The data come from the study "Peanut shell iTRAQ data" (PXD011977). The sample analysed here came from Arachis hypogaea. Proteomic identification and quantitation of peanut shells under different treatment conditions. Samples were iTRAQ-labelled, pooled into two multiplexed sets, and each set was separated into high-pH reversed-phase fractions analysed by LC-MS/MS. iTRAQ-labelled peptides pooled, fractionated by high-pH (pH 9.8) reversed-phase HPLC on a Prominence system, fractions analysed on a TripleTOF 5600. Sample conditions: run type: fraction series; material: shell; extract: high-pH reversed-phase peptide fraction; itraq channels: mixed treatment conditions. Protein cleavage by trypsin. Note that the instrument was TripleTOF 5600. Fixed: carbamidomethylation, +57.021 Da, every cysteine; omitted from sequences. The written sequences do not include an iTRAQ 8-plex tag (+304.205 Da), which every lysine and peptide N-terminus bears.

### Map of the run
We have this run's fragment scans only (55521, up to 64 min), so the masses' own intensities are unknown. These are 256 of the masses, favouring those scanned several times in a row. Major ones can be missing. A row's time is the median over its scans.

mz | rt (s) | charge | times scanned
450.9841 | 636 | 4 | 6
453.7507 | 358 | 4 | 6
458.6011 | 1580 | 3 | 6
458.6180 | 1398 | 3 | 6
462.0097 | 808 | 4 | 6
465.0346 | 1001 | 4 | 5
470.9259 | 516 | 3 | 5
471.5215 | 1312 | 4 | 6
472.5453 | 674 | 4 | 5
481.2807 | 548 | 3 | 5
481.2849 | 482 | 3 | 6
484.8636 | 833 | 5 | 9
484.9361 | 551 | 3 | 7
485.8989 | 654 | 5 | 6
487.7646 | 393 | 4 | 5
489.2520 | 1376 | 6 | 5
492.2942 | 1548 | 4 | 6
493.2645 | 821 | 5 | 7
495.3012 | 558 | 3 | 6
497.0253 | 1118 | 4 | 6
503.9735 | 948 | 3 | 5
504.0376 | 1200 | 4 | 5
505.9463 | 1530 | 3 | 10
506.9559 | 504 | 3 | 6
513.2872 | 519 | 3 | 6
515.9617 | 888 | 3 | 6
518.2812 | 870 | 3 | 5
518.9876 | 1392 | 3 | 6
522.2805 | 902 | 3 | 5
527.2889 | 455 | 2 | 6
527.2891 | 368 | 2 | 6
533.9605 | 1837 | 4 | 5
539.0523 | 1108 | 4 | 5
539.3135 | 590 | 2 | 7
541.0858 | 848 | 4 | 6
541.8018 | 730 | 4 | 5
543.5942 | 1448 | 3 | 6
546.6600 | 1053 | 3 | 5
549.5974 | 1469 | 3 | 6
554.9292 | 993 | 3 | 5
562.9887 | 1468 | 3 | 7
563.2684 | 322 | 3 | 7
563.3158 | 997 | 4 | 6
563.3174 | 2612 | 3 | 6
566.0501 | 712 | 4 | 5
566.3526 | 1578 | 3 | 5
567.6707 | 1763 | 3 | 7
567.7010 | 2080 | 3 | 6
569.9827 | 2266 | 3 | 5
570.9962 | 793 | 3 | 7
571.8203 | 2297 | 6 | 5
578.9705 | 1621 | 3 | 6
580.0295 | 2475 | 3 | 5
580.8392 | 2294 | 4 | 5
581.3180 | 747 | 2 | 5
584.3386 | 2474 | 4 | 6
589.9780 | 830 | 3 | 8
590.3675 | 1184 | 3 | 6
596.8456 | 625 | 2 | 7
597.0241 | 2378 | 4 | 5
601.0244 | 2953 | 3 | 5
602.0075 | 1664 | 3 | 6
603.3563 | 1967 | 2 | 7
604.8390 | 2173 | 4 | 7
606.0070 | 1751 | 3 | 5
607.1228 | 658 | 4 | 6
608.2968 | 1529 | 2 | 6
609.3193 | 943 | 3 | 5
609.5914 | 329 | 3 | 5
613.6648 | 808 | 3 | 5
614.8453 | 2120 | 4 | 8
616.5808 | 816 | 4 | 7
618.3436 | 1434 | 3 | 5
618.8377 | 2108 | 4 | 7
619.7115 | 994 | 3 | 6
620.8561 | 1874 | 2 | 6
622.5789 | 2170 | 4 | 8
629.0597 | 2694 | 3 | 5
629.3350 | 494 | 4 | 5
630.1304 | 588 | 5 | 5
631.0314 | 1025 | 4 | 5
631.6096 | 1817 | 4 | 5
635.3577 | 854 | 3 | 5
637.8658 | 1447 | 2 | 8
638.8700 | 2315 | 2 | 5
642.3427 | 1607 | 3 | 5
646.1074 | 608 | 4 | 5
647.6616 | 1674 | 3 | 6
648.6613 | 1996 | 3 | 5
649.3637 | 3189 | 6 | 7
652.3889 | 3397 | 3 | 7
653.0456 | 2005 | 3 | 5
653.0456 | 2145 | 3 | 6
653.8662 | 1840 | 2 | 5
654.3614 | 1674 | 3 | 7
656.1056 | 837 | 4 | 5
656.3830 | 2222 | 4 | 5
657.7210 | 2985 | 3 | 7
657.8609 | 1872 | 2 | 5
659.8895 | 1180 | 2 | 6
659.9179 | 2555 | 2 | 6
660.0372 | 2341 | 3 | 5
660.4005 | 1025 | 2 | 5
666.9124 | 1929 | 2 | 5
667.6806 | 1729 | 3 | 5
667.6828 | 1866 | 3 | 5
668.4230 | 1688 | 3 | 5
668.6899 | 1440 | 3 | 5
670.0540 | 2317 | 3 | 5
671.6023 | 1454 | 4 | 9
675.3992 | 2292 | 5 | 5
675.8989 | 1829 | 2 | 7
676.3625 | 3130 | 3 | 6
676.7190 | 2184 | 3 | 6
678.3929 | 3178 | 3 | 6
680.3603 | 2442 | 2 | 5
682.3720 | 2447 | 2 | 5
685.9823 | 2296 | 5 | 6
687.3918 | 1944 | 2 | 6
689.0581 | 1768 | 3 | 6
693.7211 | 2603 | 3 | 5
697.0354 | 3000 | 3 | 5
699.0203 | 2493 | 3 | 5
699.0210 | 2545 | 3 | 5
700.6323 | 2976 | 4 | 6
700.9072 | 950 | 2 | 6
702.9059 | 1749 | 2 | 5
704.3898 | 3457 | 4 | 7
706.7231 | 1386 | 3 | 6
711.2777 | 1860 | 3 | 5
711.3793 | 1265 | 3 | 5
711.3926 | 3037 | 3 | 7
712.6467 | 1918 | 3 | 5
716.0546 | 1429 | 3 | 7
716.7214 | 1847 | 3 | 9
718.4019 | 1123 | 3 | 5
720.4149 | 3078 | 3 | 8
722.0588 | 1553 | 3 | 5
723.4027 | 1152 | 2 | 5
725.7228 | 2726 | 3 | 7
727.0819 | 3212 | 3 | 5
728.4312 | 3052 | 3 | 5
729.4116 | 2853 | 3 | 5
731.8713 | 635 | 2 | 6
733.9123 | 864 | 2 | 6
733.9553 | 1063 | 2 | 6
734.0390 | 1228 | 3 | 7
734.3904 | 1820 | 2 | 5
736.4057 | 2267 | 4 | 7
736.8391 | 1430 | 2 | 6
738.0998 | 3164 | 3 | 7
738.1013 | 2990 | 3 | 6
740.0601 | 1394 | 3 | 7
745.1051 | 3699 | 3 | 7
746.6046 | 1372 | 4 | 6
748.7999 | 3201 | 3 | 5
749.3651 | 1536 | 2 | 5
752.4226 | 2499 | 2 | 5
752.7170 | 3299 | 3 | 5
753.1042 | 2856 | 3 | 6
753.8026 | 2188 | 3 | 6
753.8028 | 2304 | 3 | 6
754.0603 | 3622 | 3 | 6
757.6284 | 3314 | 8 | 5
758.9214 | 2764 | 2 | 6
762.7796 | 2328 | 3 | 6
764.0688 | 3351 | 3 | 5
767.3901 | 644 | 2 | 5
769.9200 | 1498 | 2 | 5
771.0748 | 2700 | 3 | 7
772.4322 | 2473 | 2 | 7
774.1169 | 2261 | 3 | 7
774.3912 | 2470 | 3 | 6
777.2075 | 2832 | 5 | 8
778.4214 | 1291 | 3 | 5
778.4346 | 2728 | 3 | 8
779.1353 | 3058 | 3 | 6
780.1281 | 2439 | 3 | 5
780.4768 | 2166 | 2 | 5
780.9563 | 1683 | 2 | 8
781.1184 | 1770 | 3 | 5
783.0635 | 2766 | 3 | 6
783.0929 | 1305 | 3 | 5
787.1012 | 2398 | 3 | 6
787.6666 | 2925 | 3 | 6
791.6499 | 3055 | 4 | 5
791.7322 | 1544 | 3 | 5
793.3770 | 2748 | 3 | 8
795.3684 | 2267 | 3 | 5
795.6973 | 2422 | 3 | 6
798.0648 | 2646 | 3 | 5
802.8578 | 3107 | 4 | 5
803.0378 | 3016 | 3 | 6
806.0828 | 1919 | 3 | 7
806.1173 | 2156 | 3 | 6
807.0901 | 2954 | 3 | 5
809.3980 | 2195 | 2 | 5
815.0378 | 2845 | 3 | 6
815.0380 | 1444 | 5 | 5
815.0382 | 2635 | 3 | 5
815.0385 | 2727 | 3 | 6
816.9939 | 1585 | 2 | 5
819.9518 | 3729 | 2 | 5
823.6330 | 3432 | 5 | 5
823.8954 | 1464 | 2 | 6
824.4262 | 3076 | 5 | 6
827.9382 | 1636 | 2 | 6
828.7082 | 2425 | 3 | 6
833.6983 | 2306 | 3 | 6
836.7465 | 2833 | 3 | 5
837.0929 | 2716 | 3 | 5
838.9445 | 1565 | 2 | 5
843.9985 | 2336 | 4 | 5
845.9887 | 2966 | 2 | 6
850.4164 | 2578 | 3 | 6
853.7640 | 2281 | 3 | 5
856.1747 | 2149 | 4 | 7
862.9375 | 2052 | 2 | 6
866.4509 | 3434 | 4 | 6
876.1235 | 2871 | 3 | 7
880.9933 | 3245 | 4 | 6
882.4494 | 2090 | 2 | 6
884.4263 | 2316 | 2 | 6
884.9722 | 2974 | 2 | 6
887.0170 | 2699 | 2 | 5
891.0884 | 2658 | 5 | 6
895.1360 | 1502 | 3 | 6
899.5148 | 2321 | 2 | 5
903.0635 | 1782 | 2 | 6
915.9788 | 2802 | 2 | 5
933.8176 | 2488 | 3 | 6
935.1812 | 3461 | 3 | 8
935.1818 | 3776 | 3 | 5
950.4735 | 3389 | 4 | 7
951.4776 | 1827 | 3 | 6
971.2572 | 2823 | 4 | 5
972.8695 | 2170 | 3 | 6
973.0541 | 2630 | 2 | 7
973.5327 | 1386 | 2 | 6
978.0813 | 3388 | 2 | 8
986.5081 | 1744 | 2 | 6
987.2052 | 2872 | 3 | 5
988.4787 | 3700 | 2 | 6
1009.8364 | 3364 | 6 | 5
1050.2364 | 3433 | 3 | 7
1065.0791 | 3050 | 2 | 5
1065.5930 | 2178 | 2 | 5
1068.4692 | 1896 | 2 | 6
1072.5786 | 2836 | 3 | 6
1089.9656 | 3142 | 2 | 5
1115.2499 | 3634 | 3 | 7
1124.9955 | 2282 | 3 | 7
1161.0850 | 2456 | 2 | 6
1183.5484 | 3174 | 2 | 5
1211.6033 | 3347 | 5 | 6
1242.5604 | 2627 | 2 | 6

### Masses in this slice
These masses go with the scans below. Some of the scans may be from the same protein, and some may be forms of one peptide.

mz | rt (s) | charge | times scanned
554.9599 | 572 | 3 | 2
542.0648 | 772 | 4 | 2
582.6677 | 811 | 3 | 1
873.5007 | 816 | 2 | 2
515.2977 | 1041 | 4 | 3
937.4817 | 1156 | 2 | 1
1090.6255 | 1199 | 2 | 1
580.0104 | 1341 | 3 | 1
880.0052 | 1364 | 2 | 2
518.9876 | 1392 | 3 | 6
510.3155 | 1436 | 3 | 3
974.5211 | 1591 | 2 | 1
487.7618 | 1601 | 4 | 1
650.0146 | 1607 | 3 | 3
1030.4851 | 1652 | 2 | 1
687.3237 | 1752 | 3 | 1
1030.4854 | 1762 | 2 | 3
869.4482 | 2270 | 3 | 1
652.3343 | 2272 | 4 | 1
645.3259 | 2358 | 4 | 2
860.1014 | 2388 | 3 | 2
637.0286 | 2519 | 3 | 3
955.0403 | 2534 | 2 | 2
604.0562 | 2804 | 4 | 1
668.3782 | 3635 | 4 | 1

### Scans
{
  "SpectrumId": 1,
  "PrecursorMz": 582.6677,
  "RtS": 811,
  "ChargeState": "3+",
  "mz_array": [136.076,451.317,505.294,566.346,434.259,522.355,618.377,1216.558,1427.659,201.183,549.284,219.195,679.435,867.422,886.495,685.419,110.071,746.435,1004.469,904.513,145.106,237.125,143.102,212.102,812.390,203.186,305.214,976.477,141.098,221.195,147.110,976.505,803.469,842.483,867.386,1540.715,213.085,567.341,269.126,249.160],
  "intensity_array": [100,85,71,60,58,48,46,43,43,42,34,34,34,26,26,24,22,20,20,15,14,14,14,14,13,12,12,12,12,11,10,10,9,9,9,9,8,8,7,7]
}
What each peak is:
mz,ion
136.076,imm(Y)
305.214,tag ion
434.259,b1
451.317,y1
505.294,b2
566.346,y2
618.377,b3
679.435,y3
746.435,b4
803.469,b5
842.483,y4
886.495,b6-H2O
904.513,b6
Assignment: EAIQGTYIDK (prob. 0.99)
Probable second peptide in the scan: EDFGGGHPDPNLTYAK/4 at m/z 582.30, with y2 522.355, b2 549.284, y3 685.419, b6 867.422, b9 1216.558, b11 1427.659

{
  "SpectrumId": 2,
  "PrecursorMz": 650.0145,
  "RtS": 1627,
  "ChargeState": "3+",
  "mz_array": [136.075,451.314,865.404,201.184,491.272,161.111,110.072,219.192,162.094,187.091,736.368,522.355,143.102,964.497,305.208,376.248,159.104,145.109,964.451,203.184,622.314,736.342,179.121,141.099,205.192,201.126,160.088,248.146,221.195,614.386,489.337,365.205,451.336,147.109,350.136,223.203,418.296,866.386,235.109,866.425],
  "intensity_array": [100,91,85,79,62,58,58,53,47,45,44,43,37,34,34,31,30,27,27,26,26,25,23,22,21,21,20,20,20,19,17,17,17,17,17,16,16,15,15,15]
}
What each peak is:
mz,ion
136.075,imm(Y)
376.248,b1
451.314,y1
491.272,b2
522.355,y2
622.314,b3
736.368,b4
865.404,b5
Assignment: ADMNEVYADLAK (prob. 0.99)

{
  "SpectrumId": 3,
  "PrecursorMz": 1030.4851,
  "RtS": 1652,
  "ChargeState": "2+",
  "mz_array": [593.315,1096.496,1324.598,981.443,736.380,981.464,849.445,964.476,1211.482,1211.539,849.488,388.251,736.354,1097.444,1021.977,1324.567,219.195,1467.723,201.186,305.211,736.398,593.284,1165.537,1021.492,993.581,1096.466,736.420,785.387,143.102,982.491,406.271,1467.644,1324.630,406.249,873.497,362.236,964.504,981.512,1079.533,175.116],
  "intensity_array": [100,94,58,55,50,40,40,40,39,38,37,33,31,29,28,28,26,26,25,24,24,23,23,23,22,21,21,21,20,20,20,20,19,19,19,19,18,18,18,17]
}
What each peak is:
mz,ion
175.116,y1
305.211,tag ion
593.315,y5
736.380,b4
849.445,b5
964.476,b6
981.443,y8
1021.492,precursor-H2O 2+
1021.977,precursor-NH3 2+
1079.533,b7
1096.466,y9
1211.482,y10
1324.598,y11
1467.644,b10
Assignment: TTNDIN[+0.9840]DSWDSMISR (prob. 0.75)

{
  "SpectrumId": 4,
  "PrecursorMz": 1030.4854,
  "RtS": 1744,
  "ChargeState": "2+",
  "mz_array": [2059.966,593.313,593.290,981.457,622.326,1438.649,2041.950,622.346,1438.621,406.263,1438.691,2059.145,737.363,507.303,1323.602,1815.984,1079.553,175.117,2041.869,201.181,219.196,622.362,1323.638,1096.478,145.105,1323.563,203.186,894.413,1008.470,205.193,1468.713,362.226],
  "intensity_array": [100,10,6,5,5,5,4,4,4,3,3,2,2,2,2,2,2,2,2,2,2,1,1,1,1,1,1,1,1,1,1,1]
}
What each peak is:
mz,ion
175.117,y1
406.263,b1
507.303,b2
593.313,y5
622.326,b3
737.363,b4
894.413,y7
981.457,y8
1096.478,y9
1323.602,y11
1438.621,y12
2059.966,precursor
Assignment: TTN[+0.9840]DINDSWDSMISR (prob. 0.99)

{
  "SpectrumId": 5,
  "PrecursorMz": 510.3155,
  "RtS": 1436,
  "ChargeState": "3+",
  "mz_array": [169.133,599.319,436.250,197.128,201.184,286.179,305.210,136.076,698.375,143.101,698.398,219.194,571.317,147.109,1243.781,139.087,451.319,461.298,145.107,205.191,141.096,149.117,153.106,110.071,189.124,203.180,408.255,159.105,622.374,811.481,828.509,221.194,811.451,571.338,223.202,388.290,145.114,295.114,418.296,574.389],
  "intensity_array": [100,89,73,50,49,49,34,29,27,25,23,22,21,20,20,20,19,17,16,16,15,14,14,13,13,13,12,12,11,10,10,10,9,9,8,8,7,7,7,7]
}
What each peak is:
mz,ion
136.076,imm(Y)
189.124,y2
286.179,y3
408.255,a1
436.250,b1
571.317,a2
599.319,b2
698.375,b3
811.481,b4
1243.781,b5
Assignment: MYVLKPVA (prob. 0.99)

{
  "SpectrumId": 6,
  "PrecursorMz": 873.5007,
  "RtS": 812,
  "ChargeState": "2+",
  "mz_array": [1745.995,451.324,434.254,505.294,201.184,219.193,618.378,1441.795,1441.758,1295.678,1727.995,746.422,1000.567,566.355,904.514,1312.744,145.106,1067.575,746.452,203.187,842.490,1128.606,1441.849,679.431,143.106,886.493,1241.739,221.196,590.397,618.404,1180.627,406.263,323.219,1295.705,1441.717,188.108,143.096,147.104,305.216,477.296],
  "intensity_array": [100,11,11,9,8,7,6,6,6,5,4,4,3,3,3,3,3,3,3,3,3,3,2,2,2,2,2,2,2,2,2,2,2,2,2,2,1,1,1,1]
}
Same neutral mass as scan 1, in a different charge state and at about the same time. Shared peaks include that scan's b2, b3, b4, b6, y1, y2, y3 and y4.
What each peak is:
mz,ion
305.216,tag ion
406.263,a1
434.254,b1
451.324,y1
477.296,a2
505.294,b2
566.355,y2
618.378,b3
679.431,y3
746.422,b4
842.490,y4
886.493,b6-H2O
904.514,b6
1000.567,y6
1067.575,b7
1128.606,y7
1295.678,b9
1295.705,y9-NH3
1312.744,y9
1745.995,precursor
Assignment: EAIQGTYIDK (prob. 0.99)

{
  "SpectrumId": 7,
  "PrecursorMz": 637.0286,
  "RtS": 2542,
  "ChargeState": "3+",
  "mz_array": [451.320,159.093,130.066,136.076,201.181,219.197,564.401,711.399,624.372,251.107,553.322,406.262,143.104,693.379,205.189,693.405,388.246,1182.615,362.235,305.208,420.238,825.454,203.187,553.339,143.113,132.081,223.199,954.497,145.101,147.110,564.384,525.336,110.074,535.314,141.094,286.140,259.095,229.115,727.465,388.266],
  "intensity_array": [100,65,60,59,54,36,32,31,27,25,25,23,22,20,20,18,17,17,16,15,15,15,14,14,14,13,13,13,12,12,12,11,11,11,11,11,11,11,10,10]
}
What each peak is:
mz,ion
136.076,imm(Y)
159.093,imm(W)
286.140,int GID
406.262,b1
451.320,y1
525.336,a2
535.314,b2-H2O
553.322,b2
564.401,y2
624.372,b3
693.379,b4-H2O
711.399,b4
727.465,y3
825.454,y4-NH3
954.497,b6
1182.615,b8
Assignment: TFASWGIDYLK (prob. 0.99)

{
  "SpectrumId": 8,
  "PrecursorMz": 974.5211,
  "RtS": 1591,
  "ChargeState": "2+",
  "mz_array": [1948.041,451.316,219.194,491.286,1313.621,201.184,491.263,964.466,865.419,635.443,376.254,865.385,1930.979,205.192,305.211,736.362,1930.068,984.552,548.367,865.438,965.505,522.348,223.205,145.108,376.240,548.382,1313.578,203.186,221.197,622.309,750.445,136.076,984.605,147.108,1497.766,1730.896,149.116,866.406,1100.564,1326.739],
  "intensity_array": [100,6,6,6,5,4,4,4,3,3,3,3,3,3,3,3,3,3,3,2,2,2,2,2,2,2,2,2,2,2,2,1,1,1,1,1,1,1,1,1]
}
The same neutral mass as scan 2, in a different charge state. Shared peaks include that scan's b1, b3, b4, b5, y1 and y2.
What each peak is:
mz,ion
136.076,imm(Y)
305.211,tag ion
376.254,b1
451.316,y1
491.286,b2
522.348,y2
622.309,b3
635.443,y3
736.362,b4
865.419,b5
964.466,b6
965.505,precursor-H2O 2+
984.552,y6
1313.578,b9
1326.739,y9
1948.041,precursor
Assignment: ADMNEVYADLAK (prob. 0.99)

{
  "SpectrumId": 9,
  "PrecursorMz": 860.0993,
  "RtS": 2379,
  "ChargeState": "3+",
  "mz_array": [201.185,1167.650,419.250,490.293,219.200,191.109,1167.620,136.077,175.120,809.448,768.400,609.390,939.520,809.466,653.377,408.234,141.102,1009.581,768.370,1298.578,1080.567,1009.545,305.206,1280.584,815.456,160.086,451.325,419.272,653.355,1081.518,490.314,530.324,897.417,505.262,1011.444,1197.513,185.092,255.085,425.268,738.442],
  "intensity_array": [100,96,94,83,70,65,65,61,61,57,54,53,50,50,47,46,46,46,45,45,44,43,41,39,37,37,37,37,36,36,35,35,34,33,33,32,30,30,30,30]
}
What each peak is:
mz,ion
136.077,imm(Y)
175.120,y1
408.234,y3-NH3
419.250,b1
425.268,y3
490.293,b2
609.390,y5
653.355,b3
768.370,b4
809.466,y7
897.417,b5
1009.545,y9
1080.567,y10
1167.620,y11
1197.513,b8
1280.584,b9-H2O
1298.578,b9
Assignment: NAYDENADTISAAEAELAHLR (prob. 0.99)

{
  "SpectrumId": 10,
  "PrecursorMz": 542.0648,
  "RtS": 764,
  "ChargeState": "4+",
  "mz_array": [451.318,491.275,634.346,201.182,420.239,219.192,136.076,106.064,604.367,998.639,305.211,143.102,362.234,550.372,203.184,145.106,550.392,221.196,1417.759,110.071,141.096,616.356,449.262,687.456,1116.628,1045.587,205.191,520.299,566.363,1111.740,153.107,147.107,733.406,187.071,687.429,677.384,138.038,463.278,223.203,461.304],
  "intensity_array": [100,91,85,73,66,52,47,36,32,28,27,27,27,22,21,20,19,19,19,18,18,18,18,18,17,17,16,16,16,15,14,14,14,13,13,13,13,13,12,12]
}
What each peak is:
mz,ion
136.076,imm(Y)
305.211,tag ion
420.239,b1
451.318,y1
463.278,a2
491.275,b2
604.367,b3
733.406,b4
998.639,y3
1111.740,y4
Assignment: DAIEGTYIDKK (prob. 0.90)

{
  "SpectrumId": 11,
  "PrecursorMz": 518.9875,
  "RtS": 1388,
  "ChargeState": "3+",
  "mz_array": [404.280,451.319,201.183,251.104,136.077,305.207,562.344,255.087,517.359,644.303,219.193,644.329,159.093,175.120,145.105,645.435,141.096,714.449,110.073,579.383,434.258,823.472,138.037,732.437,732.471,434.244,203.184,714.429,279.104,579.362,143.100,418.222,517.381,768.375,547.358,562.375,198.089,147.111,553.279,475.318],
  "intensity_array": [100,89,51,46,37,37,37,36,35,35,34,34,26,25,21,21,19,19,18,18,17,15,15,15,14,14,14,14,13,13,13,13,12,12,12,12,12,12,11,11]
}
What each peak is:
mz,ion
404.280,b1
451.319,y1
517.359,b2
562.344,y2-NH3
579.383,y2
645.435,b3
714.449,b4-H2O
Assignment: VIQSMIQK (prob. 0.95)

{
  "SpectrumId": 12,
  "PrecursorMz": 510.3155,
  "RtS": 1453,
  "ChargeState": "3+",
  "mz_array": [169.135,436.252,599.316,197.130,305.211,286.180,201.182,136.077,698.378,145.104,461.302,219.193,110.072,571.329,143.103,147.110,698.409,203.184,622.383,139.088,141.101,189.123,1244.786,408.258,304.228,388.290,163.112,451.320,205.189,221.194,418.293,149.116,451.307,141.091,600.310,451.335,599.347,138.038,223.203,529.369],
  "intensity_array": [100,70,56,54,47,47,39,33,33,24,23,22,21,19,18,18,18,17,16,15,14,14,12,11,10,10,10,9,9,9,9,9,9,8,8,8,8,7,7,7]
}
The same precursor as scan 5 and at about the same time. The peaks in common include that scan's b1, b2, b3, y2 and y3.
What each peak is:
mz,ion
136.077,imm(Y)
189.123,y2
286.180,y3
305.211,tag ion
408.258,a1
436.252,b1
571.329,a2
599.316,b2
622.383,b5 2+
698.378,b3
Assignment: MYVLKPVA (prob. 0.99)

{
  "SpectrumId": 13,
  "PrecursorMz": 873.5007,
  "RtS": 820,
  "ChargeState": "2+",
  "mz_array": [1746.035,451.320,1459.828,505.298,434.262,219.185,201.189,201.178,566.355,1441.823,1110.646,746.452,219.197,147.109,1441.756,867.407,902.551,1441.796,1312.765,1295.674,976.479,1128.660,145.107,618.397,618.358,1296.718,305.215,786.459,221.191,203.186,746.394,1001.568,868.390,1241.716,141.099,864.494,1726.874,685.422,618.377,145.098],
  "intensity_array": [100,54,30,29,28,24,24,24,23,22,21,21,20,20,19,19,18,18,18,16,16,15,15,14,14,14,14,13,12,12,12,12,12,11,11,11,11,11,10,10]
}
The same precursor as scan 6 and at about the same time. Shared peaks include scan 6's b1, b2, b3, b9, y1, y2 and y9.
What each peak is:
mz,ion
305.215,tag ion
434.262,b1
451.320,y1
505.298,b2
566.355,y2
618.377,b3
746.452,b4
864.494,precursor-H2O 2+
1241.716,y8
1295.674,b9
1312.765,y9
Assignment: EAIQGTYIDK (prob. 0.99)

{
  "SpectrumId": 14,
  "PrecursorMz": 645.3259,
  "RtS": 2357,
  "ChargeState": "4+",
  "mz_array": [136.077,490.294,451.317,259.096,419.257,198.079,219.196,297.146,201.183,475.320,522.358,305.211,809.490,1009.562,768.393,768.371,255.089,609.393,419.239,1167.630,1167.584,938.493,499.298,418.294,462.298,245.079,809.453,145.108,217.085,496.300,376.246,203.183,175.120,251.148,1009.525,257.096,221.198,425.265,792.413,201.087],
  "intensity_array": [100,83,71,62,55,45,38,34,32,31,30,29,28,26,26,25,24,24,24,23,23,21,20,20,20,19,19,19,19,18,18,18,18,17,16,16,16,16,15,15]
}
Same neutral mass as scan 9, at another charge and at about the same time. The peaks in common include that scan's b1, b2, y1, y3, y5, y7, y9 and y11.
What each peak is:
mz,ion
136.077,imm(Y)
175.120,y1
419.257,b1
425.265,y3
462.298,a2
490.294,b2
496.300,y4
609.393,y5
768.393,b4
809.453,y7
938.493,y8
1009.525,y9
1167.630,y11
Assignment: NAYDENADTISAAEAELAHLR (prob. 0.99)

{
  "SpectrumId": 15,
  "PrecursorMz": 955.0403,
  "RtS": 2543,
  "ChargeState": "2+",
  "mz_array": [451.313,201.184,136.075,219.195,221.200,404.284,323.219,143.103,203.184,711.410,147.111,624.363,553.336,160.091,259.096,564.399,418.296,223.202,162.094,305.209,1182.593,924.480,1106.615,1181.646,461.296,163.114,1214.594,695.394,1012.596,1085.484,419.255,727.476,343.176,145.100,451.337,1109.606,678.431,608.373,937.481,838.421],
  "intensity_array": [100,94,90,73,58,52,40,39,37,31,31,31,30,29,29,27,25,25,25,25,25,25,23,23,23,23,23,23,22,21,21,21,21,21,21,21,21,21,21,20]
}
Same neutral mass as scan 7, in a different charge state and at about the same time. Shared peaks include scan 7's b3, b4, b8, y1, y2 and y3.
What each peak is:
mz,ion
136.075,imm(Y)
451.313,y1
553.336,b2
564.399,y2
624.363,b3
711.410,b4
727.476,y3
1012.596,y6
1181.646,y7-NH3
1182.593,b8
Assignment: TFASWGIDYLK (prob. 0.99)

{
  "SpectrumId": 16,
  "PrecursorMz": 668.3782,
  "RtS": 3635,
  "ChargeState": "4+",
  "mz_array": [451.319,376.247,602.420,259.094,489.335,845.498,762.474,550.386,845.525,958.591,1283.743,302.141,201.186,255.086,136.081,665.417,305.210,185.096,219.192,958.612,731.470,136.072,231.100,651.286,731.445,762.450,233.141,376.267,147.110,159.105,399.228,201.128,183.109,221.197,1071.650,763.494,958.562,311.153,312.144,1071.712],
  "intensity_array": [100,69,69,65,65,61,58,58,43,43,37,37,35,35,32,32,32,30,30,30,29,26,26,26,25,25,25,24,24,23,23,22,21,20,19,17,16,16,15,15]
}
What each peak is:
mz,ion
231.100,int TE
376.247,b1
451.319,y1
489.335,b2
550.386,y2
602.420,b3
665.417,y3
731.470,b4
762.474,y4
845.498,b5
958.591,b6
1283.743,b9-H2O
Assignment: ALLENILTEAMYEIPDVK (prob. 0.99)

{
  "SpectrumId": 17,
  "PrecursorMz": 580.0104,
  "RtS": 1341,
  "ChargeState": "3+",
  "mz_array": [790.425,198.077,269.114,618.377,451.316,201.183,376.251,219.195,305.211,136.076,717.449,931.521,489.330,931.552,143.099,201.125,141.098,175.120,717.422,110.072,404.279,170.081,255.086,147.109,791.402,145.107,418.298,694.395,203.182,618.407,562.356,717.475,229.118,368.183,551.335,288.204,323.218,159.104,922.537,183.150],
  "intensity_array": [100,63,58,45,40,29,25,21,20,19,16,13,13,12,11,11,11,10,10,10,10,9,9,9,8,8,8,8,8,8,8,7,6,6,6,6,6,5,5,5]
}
What each peak is:
mz,ion
305.211,tag ion
376.251,b1
451.316,y1
489.330,b2
562.356,y2-NH3
618.377,b3
694.395,y3
717.449,b4
931.552,b6
Assignment: AIEVVDLDQK (prob. 0.99)

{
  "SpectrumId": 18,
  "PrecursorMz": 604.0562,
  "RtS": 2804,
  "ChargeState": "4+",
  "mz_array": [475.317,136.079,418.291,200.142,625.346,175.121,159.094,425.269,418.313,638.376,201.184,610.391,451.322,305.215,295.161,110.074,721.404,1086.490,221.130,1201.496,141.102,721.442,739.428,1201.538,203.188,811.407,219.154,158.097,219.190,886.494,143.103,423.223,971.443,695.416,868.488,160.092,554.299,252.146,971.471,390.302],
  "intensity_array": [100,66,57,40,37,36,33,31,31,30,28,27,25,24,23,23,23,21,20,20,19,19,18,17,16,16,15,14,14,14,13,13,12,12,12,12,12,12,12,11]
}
What each peak is:
mz,ion
110.074,imm(H)
159.094,imm(W)
175.121,y1
390.302,a1
418.291,b1
425.269,y3
475.317,b2
554.299,y4
610.391,a3
625.346,y5
638.376,b3
721.404,b4-H2O
739.428,b4
811.407,y6
868.488,b5-H2O
886.494,b5
971.443,y7
1086.490,y8
1201.496,y9
Assignment: LGYTFVNIDDCWAELHR (prob. 0.99)

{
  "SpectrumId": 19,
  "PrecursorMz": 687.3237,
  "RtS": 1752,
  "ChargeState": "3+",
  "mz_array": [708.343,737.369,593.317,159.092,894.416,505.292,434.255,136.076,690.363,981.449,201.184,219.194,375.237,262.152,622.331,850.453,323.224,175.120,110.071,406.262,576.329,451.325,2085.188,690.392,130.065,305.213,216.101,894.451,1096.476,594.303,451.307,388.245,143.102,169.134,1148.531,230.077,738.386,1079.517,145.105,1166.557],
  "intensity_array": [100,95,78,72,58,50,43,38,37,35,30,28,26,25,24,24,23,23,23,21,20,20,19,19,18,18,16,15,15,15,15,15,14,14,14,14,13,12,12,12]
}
The same neutral mass as scan 4, in a different charge state and at about the same time. Shared peaks include scan 4's b1, b3, b4, y1, y5, y7, y8 and y9.
What each peak is:
mz,ion
159.092,imm(W)
175.120,y1
230.077,int ND
262.152,y2
305.213,tag ion
375.237,y3
406.262,b1
593.317,y5
622.331,b3
708.343,y6
737.369,b4
850.453,b5
894.416,y7
981.449,y8
1079.517,b7
1096.476,y9
1148.531,b8-H2O
1166.557,b8
Assignment: TTN[+0.9840]DINDSWDSMISR (prob. 0.98)

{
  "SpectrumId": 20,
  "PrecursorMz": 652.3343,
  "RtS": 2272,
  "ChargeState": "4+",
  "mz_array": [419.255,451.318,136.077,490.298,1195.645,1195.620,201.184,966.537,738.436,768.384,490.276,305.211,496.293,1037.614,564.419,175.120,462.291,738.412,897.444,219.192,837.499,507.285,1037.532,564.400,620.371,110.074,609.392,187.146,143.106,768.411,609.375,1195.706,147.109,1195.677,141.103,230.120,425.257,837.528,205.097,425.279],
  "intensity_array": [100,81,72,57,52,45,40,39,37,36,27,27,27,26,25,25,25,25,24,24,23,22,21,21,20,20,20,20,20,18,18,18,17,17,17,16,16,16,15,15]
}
What each peak is:
mz,ion
110.074,imm(H)
136.077,imm(Y)
175.120,y1
305.211,tag ion
419.255,b1
425.257,y3
462.291,a2
490.298,b2
496.293,y4
609.375,y5
738.436,y6
768.384,b4
837.499,y7
966.537,y8
1195.645,y11
Assignment: NAYDENADTISAAEVELAHLR (prob. 0.99)

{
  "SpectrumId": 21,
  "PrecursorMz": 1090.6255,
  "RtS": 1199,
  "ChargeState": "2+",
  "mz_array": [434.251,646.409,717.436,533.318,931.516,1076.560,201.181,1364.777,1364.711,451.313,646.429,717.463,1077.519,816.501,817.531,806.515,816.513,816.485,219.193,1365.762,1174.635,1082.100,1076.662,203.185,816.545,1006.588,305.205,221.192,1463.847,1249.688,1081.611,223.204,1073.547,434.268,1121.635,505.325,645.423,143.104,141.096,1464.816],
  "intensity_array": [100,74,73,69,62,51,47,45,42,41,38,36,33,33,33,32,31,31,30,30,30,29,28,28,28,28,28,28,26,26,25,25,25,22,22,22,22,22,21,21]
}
What each peak is:
mz,ion
434.251,b1
451.313,y1
505.325,a2
533.318,b2
646.409,b3
717.436,b4
816.513,b5
931.516,b6
1081.611,precursor-H2O 2+
1082.100,precursor-NH3 2+
1121.635,y8
1174.635,b8
1249.688,y9
1364.711,y10
Assignment: EVIAVN[+0.9840]QDSLGVQAK (prob. 0.99)

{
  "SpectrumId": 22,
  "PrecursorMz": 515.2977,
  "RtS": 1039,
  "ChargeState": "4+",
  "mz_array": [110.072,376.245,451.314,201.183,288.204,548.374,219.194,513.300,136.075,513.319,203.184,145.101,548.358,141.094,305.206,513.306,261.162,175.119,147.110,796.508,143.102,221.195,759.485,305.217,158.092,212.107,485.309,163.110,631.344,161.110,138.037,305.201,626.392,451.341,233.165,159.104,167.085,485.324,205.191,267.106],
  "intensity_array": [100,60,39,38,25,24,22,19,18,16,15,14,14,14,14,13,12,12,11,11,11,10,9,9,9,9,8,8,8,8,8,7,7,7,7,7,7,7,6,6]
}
What each peak is:
mz,ion
110.072,imm(H)
376.245,b1
451.314,y1
485.309,a2
513.306,b2
548.374,y2
626.392,b3
Assignment: AHIFLFEHPNPK (prob. 0.90)

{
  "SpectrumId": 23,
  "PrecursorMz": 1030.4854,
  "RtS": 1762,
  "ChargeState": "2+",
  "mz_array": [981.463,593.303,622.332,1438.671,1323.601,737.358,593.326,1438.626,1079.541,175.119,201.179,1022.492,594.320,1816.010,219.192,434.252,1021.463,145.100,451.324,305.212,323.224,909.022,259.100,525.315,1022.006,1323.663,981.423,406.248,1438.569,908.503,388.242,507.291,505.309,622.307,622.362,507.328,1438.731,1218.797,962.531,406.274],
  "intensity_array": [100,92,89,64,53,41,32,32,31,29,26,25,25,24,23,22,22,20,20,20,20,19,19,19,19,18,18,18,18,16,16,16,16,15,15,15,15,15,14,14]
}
Same precursor as scan 4 and at about the same time. Recurring here: that scan's b3, b4, y1, y5, y8, y11 and y12.
What each peak is:
mz,ion
175.119,y1
305.212,tag ion
593.303,y5
622.332,b3
737.358,b4
981.463,y8
1021.463,precursor-H2O 2+
1323.601,y11
1438.626,y12
Assignment: TTN[+0.9840]DINDSWDSMISR (prob. 0.65)

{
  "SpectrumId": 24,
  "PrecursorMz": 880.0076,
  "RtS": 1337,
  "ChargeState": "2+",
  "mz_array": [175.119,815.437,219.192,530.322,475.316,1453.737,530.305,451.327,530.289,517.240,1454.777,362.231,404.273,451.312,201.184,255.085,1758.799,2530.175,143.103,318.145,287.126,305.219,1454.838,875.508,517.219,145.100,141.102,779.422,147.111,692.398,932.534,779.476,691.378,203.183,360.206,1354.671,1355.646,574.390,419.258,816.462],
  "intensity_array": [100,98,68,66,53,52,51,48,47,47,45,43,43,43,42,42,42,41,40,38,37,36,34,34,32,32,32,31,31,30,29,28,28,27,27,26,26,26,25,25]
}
What each peak is:
mz,ion
362.231,b1
451.312,y1
475.316,b2
574.390,b3
Assignment: GIVYIDEVDK (prob. 0.65); alternatively NLYAVQHRLANR (prob. 0.05)
Another sequence also explains some of the peaks.

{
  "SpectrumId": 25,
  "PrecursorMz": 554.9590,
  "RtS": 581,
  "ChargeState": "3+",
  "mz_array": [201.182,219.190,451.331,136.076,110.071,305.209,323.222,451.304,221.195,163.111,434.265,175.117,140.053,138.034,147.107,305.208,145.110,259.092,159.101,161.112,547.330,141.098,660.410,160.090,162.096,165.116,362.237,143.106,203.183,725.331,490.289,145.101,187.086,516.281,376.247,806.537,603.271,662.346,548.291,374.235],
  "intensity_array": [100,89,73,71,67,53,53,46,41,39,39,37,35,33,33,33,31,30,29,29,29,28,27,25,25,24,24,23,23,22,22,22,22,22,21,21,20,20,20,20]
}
What each peak is: no assignments
Assignment: unassigned

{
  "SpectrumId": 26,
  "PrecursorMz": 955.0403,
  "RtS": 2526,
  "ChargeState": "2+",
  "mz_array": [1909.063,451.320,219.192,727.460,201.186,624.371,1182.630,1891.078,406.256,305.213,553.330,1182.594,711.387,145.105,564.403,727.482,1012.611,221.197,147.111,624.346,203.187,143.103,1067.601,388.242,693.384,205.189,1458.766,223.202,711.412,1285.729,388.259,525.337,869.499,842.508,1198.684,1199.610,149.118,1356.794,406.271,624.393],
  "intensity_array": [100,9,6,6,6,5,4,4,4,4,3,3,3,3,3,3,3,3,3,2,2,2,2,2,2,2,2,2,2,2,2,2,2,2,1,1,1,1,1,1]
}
Same precursor as scan 15 and at about the same time. Recurring here: scan 15's b2, b3, b8, y1, y2, y3 and y6.
What each peak is:
mz,ion
305.213,tag ion
406.256,b1
451.320,y1
525.337,a2
553.330,b2
564.403,y2
624.371,b3
693.384,b4-H2O
711.387,b4
727.460,y3
842.508,y4
1012.611,y6
1067.601,b7
1182.594,b8
1198.684,y7
1285.729,y8
1458.766,b10
Assignment: TFASWGIDYLK (prob. 0.99)

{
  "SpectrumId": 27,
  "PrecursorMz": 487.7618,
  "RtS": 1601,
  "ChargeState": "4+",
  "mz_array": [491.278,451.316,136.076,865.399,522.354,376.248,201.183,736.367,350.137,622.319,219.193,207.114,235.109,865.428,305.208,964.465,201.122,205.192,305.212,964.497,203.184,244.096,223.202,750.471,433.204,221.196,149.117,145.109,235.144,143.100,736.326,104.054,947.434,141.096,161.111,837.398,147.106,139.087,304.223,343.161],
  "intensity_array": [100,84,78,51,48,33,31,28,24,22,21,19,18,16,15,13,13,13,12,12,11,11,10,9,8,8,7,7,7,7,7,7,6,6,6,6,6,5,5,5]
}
The same neutral mass as scan 2, at another charge and at about the same time. Recurring here: that scan's b1, b2, b3, b4, b5, y1 and y2.
What each peak is:
mz,ion
104.054,imm(M)
136.076,imm(Y)
207.114,int YA-CO
235.109,int YA
305.212,tag ion
343.161,int NEV
350.137,int YAD
376.248,b1
451.316,y1
491.278,b2
522.354,y2
622.319,b3
736.367,b4
750.471,y4
865.399,b5
947.434,b6-NH3
964.465,b6
Assignment: ADMNEVYADLAK (prob. 0.99)

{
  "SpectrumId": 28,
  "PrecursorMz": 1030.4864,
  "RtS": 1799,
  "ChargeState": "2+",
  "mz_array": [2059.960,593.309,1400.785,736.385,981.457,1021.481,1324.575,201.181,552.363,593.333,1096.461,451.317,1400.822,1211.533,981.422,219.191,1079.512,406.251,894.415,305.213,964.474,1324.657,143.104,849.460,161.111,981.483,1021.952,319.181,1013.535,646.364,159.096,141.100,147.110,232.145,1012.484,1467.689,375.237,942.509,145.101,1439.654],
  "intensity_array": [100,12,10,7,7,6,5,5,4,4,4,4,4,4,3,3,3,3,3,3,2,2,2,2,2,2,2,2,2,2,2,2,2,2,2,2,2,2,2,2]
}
What each peak is:
mz,ion
305.213,tag ion
375.237,y3
593.309,y5
736.385,b4
849.460,b5
894.415,y7
981.457,y8
1021.481,precursor-NH3 2+
1096.461,y9
Assignment: TTNDINDSWDSMISR picked at isotope +1 (prob. 0.50); alternatively TTNDITDSWESMISR (prob. 0.35)
Another sequence also explains some of the peaks.

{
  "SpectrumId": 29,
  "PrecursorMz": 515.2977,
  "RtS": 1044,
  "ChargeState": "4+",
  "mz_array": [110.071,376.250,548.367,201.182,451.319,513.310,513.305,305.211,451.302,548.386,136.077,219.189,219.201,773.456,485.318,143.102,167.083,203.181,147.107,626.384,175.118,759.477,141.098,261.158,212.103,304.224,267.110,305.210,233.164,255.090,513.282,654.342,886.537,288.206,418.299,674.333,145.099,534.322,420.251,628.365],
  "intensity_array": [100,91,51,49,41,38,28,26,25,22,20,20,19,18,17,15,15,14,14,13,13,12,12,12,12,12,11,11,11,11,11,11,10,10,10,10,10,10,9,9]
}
Same precursor as scan 22 and at about the same time. Shared peaks include that scan's b1, b2, b3, y1 and y2.
What each peak is:
mz,ion
110.071,imm(H)
212.103,int PN
233.164,int IF-CO
261.158,int IF
305.211,tag ion
376.250,b1
451.319,y1
485.318,a2
513.282,y6 2+
513.310,b2
548.367,y2
626.384,b3
759.477,y4
773.456,b4
886.537,b5
Assignment: AHIFLFEHPNPK (prob. 0.99)

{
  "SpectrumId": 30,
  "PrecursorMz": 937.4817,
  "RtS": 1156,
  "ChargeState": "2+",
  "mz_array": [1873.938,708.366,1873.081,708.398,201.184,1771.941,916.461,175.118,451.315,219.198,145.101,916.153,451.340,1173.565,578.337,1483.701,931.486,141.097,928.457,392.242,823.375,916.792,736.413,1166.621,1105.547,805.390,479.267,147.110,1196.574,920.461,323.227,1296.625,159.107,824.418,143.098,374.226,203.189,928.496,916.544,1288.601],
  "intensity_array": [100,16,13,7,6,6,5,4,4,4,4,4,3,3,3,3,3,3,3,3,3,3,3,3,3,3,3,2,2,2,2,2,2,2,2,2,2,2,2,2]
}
What each peak is:
mz,ion
175.118,y1
392.242,b1
578.337,b3
708.366,y6
736.413,b5
805.390,y7-H2O
920.461,b7-H2O
928.457,precursor-H2O 2+
1873.938,precursor
Assignment: SSVTGSDIN[+0.9840]SLAFDR (prob. 0.40); alternatively SSVTGSDINSLAFDR picked at isotope +1 (prob. 0.30)
Either deamidation, or the instrument picked a heavier isotope.

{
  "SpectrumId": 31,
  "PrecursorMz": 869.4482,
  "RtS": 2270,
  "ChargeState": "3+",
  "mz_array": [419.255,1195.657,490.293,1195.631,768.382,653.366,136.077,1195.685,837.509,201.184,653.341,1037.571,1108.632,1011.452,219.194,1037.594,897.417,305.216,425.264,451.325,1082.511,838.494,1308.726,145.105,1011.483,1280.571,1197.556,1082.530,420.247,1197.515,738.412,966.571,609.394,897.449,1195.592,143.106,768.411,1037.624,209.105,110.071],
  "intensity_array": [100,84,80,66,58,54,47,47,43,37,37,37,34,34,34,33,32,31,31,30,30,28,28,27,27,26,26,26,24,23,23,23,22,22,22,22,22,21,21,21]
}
The same neutral mass as scan 20, at another charge and at about the same time. The peaks in common include that scan's b1, b2, b4, y3, y7 and y11.
What each peak is:
mz,ion
110.071,imm(H)
136.077,imm(Y)
209.105,int AH
419.255,b1
425.264,y3
490.293,b2
609.394,y5
653.366,b3
738.412,y6
768.382,b4
837.509,y7
897.417,b5
1011.483,b6
1037.571,y9
1082.511,b7
1108.632,y10
1195.631,y11
1197.515,b8
1280.571,b9-H2O
1308.726,y12
Assignment: NAYDENADTISAAEVELAHLR (prob. 0.90)

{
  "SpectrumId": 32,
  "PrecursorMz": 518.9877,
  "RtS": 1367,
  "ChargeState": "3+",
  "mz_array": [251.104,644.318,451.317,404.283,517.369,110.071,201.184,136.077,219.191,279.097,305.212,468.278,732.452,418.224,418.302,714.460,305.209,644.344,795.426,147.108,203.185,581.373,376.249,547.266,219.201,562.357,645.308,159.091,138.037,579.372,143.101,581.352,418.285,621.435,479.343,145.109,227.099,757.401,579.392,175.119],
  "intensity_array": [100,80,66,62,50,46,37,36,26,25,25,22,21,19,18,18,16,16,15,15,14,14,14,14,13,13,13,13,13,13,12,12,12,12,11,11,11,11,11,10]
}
The same precursor as scan 11 and at about the same time. Recurring here: that scan's b1, b2, y1 and y2.
What each peak is:
mz,ion
305.212,tag ion
404.283,b1
451.317,y1
517.369,b2
562.357,y2-NH3
579.372,y2
732.452,b4
Assignment: VIQSMIQK (prob. 0.99)

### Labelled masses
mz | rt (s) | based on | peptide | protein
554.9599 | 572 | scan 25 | not assigned | -
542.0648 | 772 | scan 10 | DAIEGTYIDKK | a variant or close relative of Small ribosomal subunit protein uS17 (A0A445DTK9)
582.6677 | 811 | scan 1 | EAIQGTYIDK | Small ribosomal subunit protein uS17 (A0A445DTK9)
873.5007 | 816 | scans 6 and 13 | EAIQGTYIDK | Small ribosomal subunit protein uS17 (A0A445DTK9)
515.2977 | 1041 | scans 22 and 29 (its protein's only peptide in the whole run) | AHIFLFEHPNPK | NAD-dependent epimerase/dehydratase domain-containing protein (A0A445E6D9) (rests on one peptide)
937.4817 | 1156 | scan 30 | SSVTGSDIN[+0.9840]SLAFDR (only a guess) | a variant or close relative of PUM-HD domain-containing protein (A0A445BVE3), if the peptide is right
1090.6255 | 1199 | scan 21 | EVIAVN[+0.9840]QDSLGVQAK | Alpha-galactosidase (A0A445B8K1)
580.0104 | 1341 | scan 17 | AIEVVDLDQK | PUM-HD domain-containing protein (A0A445BVE3)
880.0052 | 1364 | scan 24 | GIVYIDEVDK (uncertain) | CLP protease regulatory subunit CLPX3 (A0A6B9V9H3), if the peptide is right
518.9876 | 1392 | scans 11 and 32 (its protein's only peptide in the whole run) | VIQSMIQK | Ubiquitin carboxyl-terminal hydrolase (A0A445ASA2) (rests on one peptide)
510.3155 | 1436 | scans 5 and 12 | MYVLKPVA | Alpha-galactosidase (A0A445B8K1)
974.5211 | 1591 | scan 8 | ADMNEVYADLAK | Alpha-galactosidase (A0A445B8K1)
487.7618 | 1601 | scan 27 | ADMNEVYADLAK | Alpha-galactosidase (A0A445B8K1)
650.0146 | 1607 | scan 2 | ADMNEVYADLAK | Alpha-galactosidase (A0A445B8K1)
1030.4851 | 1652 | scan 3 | TTNDIN[+0.9840]DSWDSMISR (uncertain) | Alpha-galactosidase (A0A445B8K1), if the peptide is right
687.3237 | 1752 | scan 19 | TTN[+0.9840]DINDSWDSMISR | Alpha-galactosidase (A0A445B8K1)
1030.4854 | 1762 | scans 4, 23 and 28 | TTN[+0.9840]DINDSWDSMISR | Alpha-galactosidase (A0A445B8K1)
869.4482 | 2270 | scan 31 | NAYDENADTISAAEVELAHLR | PUM-HD domain-containing protein (A0A445BVE3)
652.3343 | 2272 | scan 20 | NAYDENADTISAAEVELAHLR | PUM-HD domain-containing protein (A0A445BVE3)
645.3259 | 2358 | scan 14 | NAYDENADTISAAEAELAHLR | a variant or close relative of PUM-HD domain-containing protein (A0A445BVE3)
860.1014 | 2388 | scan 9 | NAYDENADTISAAEAELAHLR | a variant or close relative of PUM-HD domain-containing protein (A0A445BVE3)
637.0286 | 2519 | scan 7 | TFASWGIDYLK | Alpha-galactosidase (A0A445B8K1)
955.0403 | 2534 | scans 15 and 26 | TFASWGIDYLK | Alpha-galactosidase (A0A445B8K1)
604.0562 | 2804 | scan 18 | LGYTFVNIDDCWAELHR | Alpha-galactosidase (A0A445B8K1)
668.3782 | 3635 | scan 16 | ALLENILTEAMYEIPDVK | CLP protease regulatory subunit CLPX3 (A0A6B9V9H3)

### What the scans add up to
- Scans 1, 6, 10 and 13: 2 peptides of Small ribosomal subunit protein uS17 (Ahy_A03g012524, A0A445DTK9) or of its close relatives.
- Scans 2, 4, 5, 7, 8, 12, 15, 18, 19, 21, 26 and 27: 6 peptides of Alpha-galactosidase (Ahy_A10g050066, A0A445B8K1). These scans cover residues 86-102, 161-171, 225-251, 308-322 and 401-408 of its 408 residues. Scans 3, 23 and 28 may belong here too.
- Scans 9, 14, 17, 20 and 31: 3 peptides of PUM-HD domain-containing protein (Ahy_A08g039146, A0A445BVE3) or of its close relatives. Scan 30 may belong here too.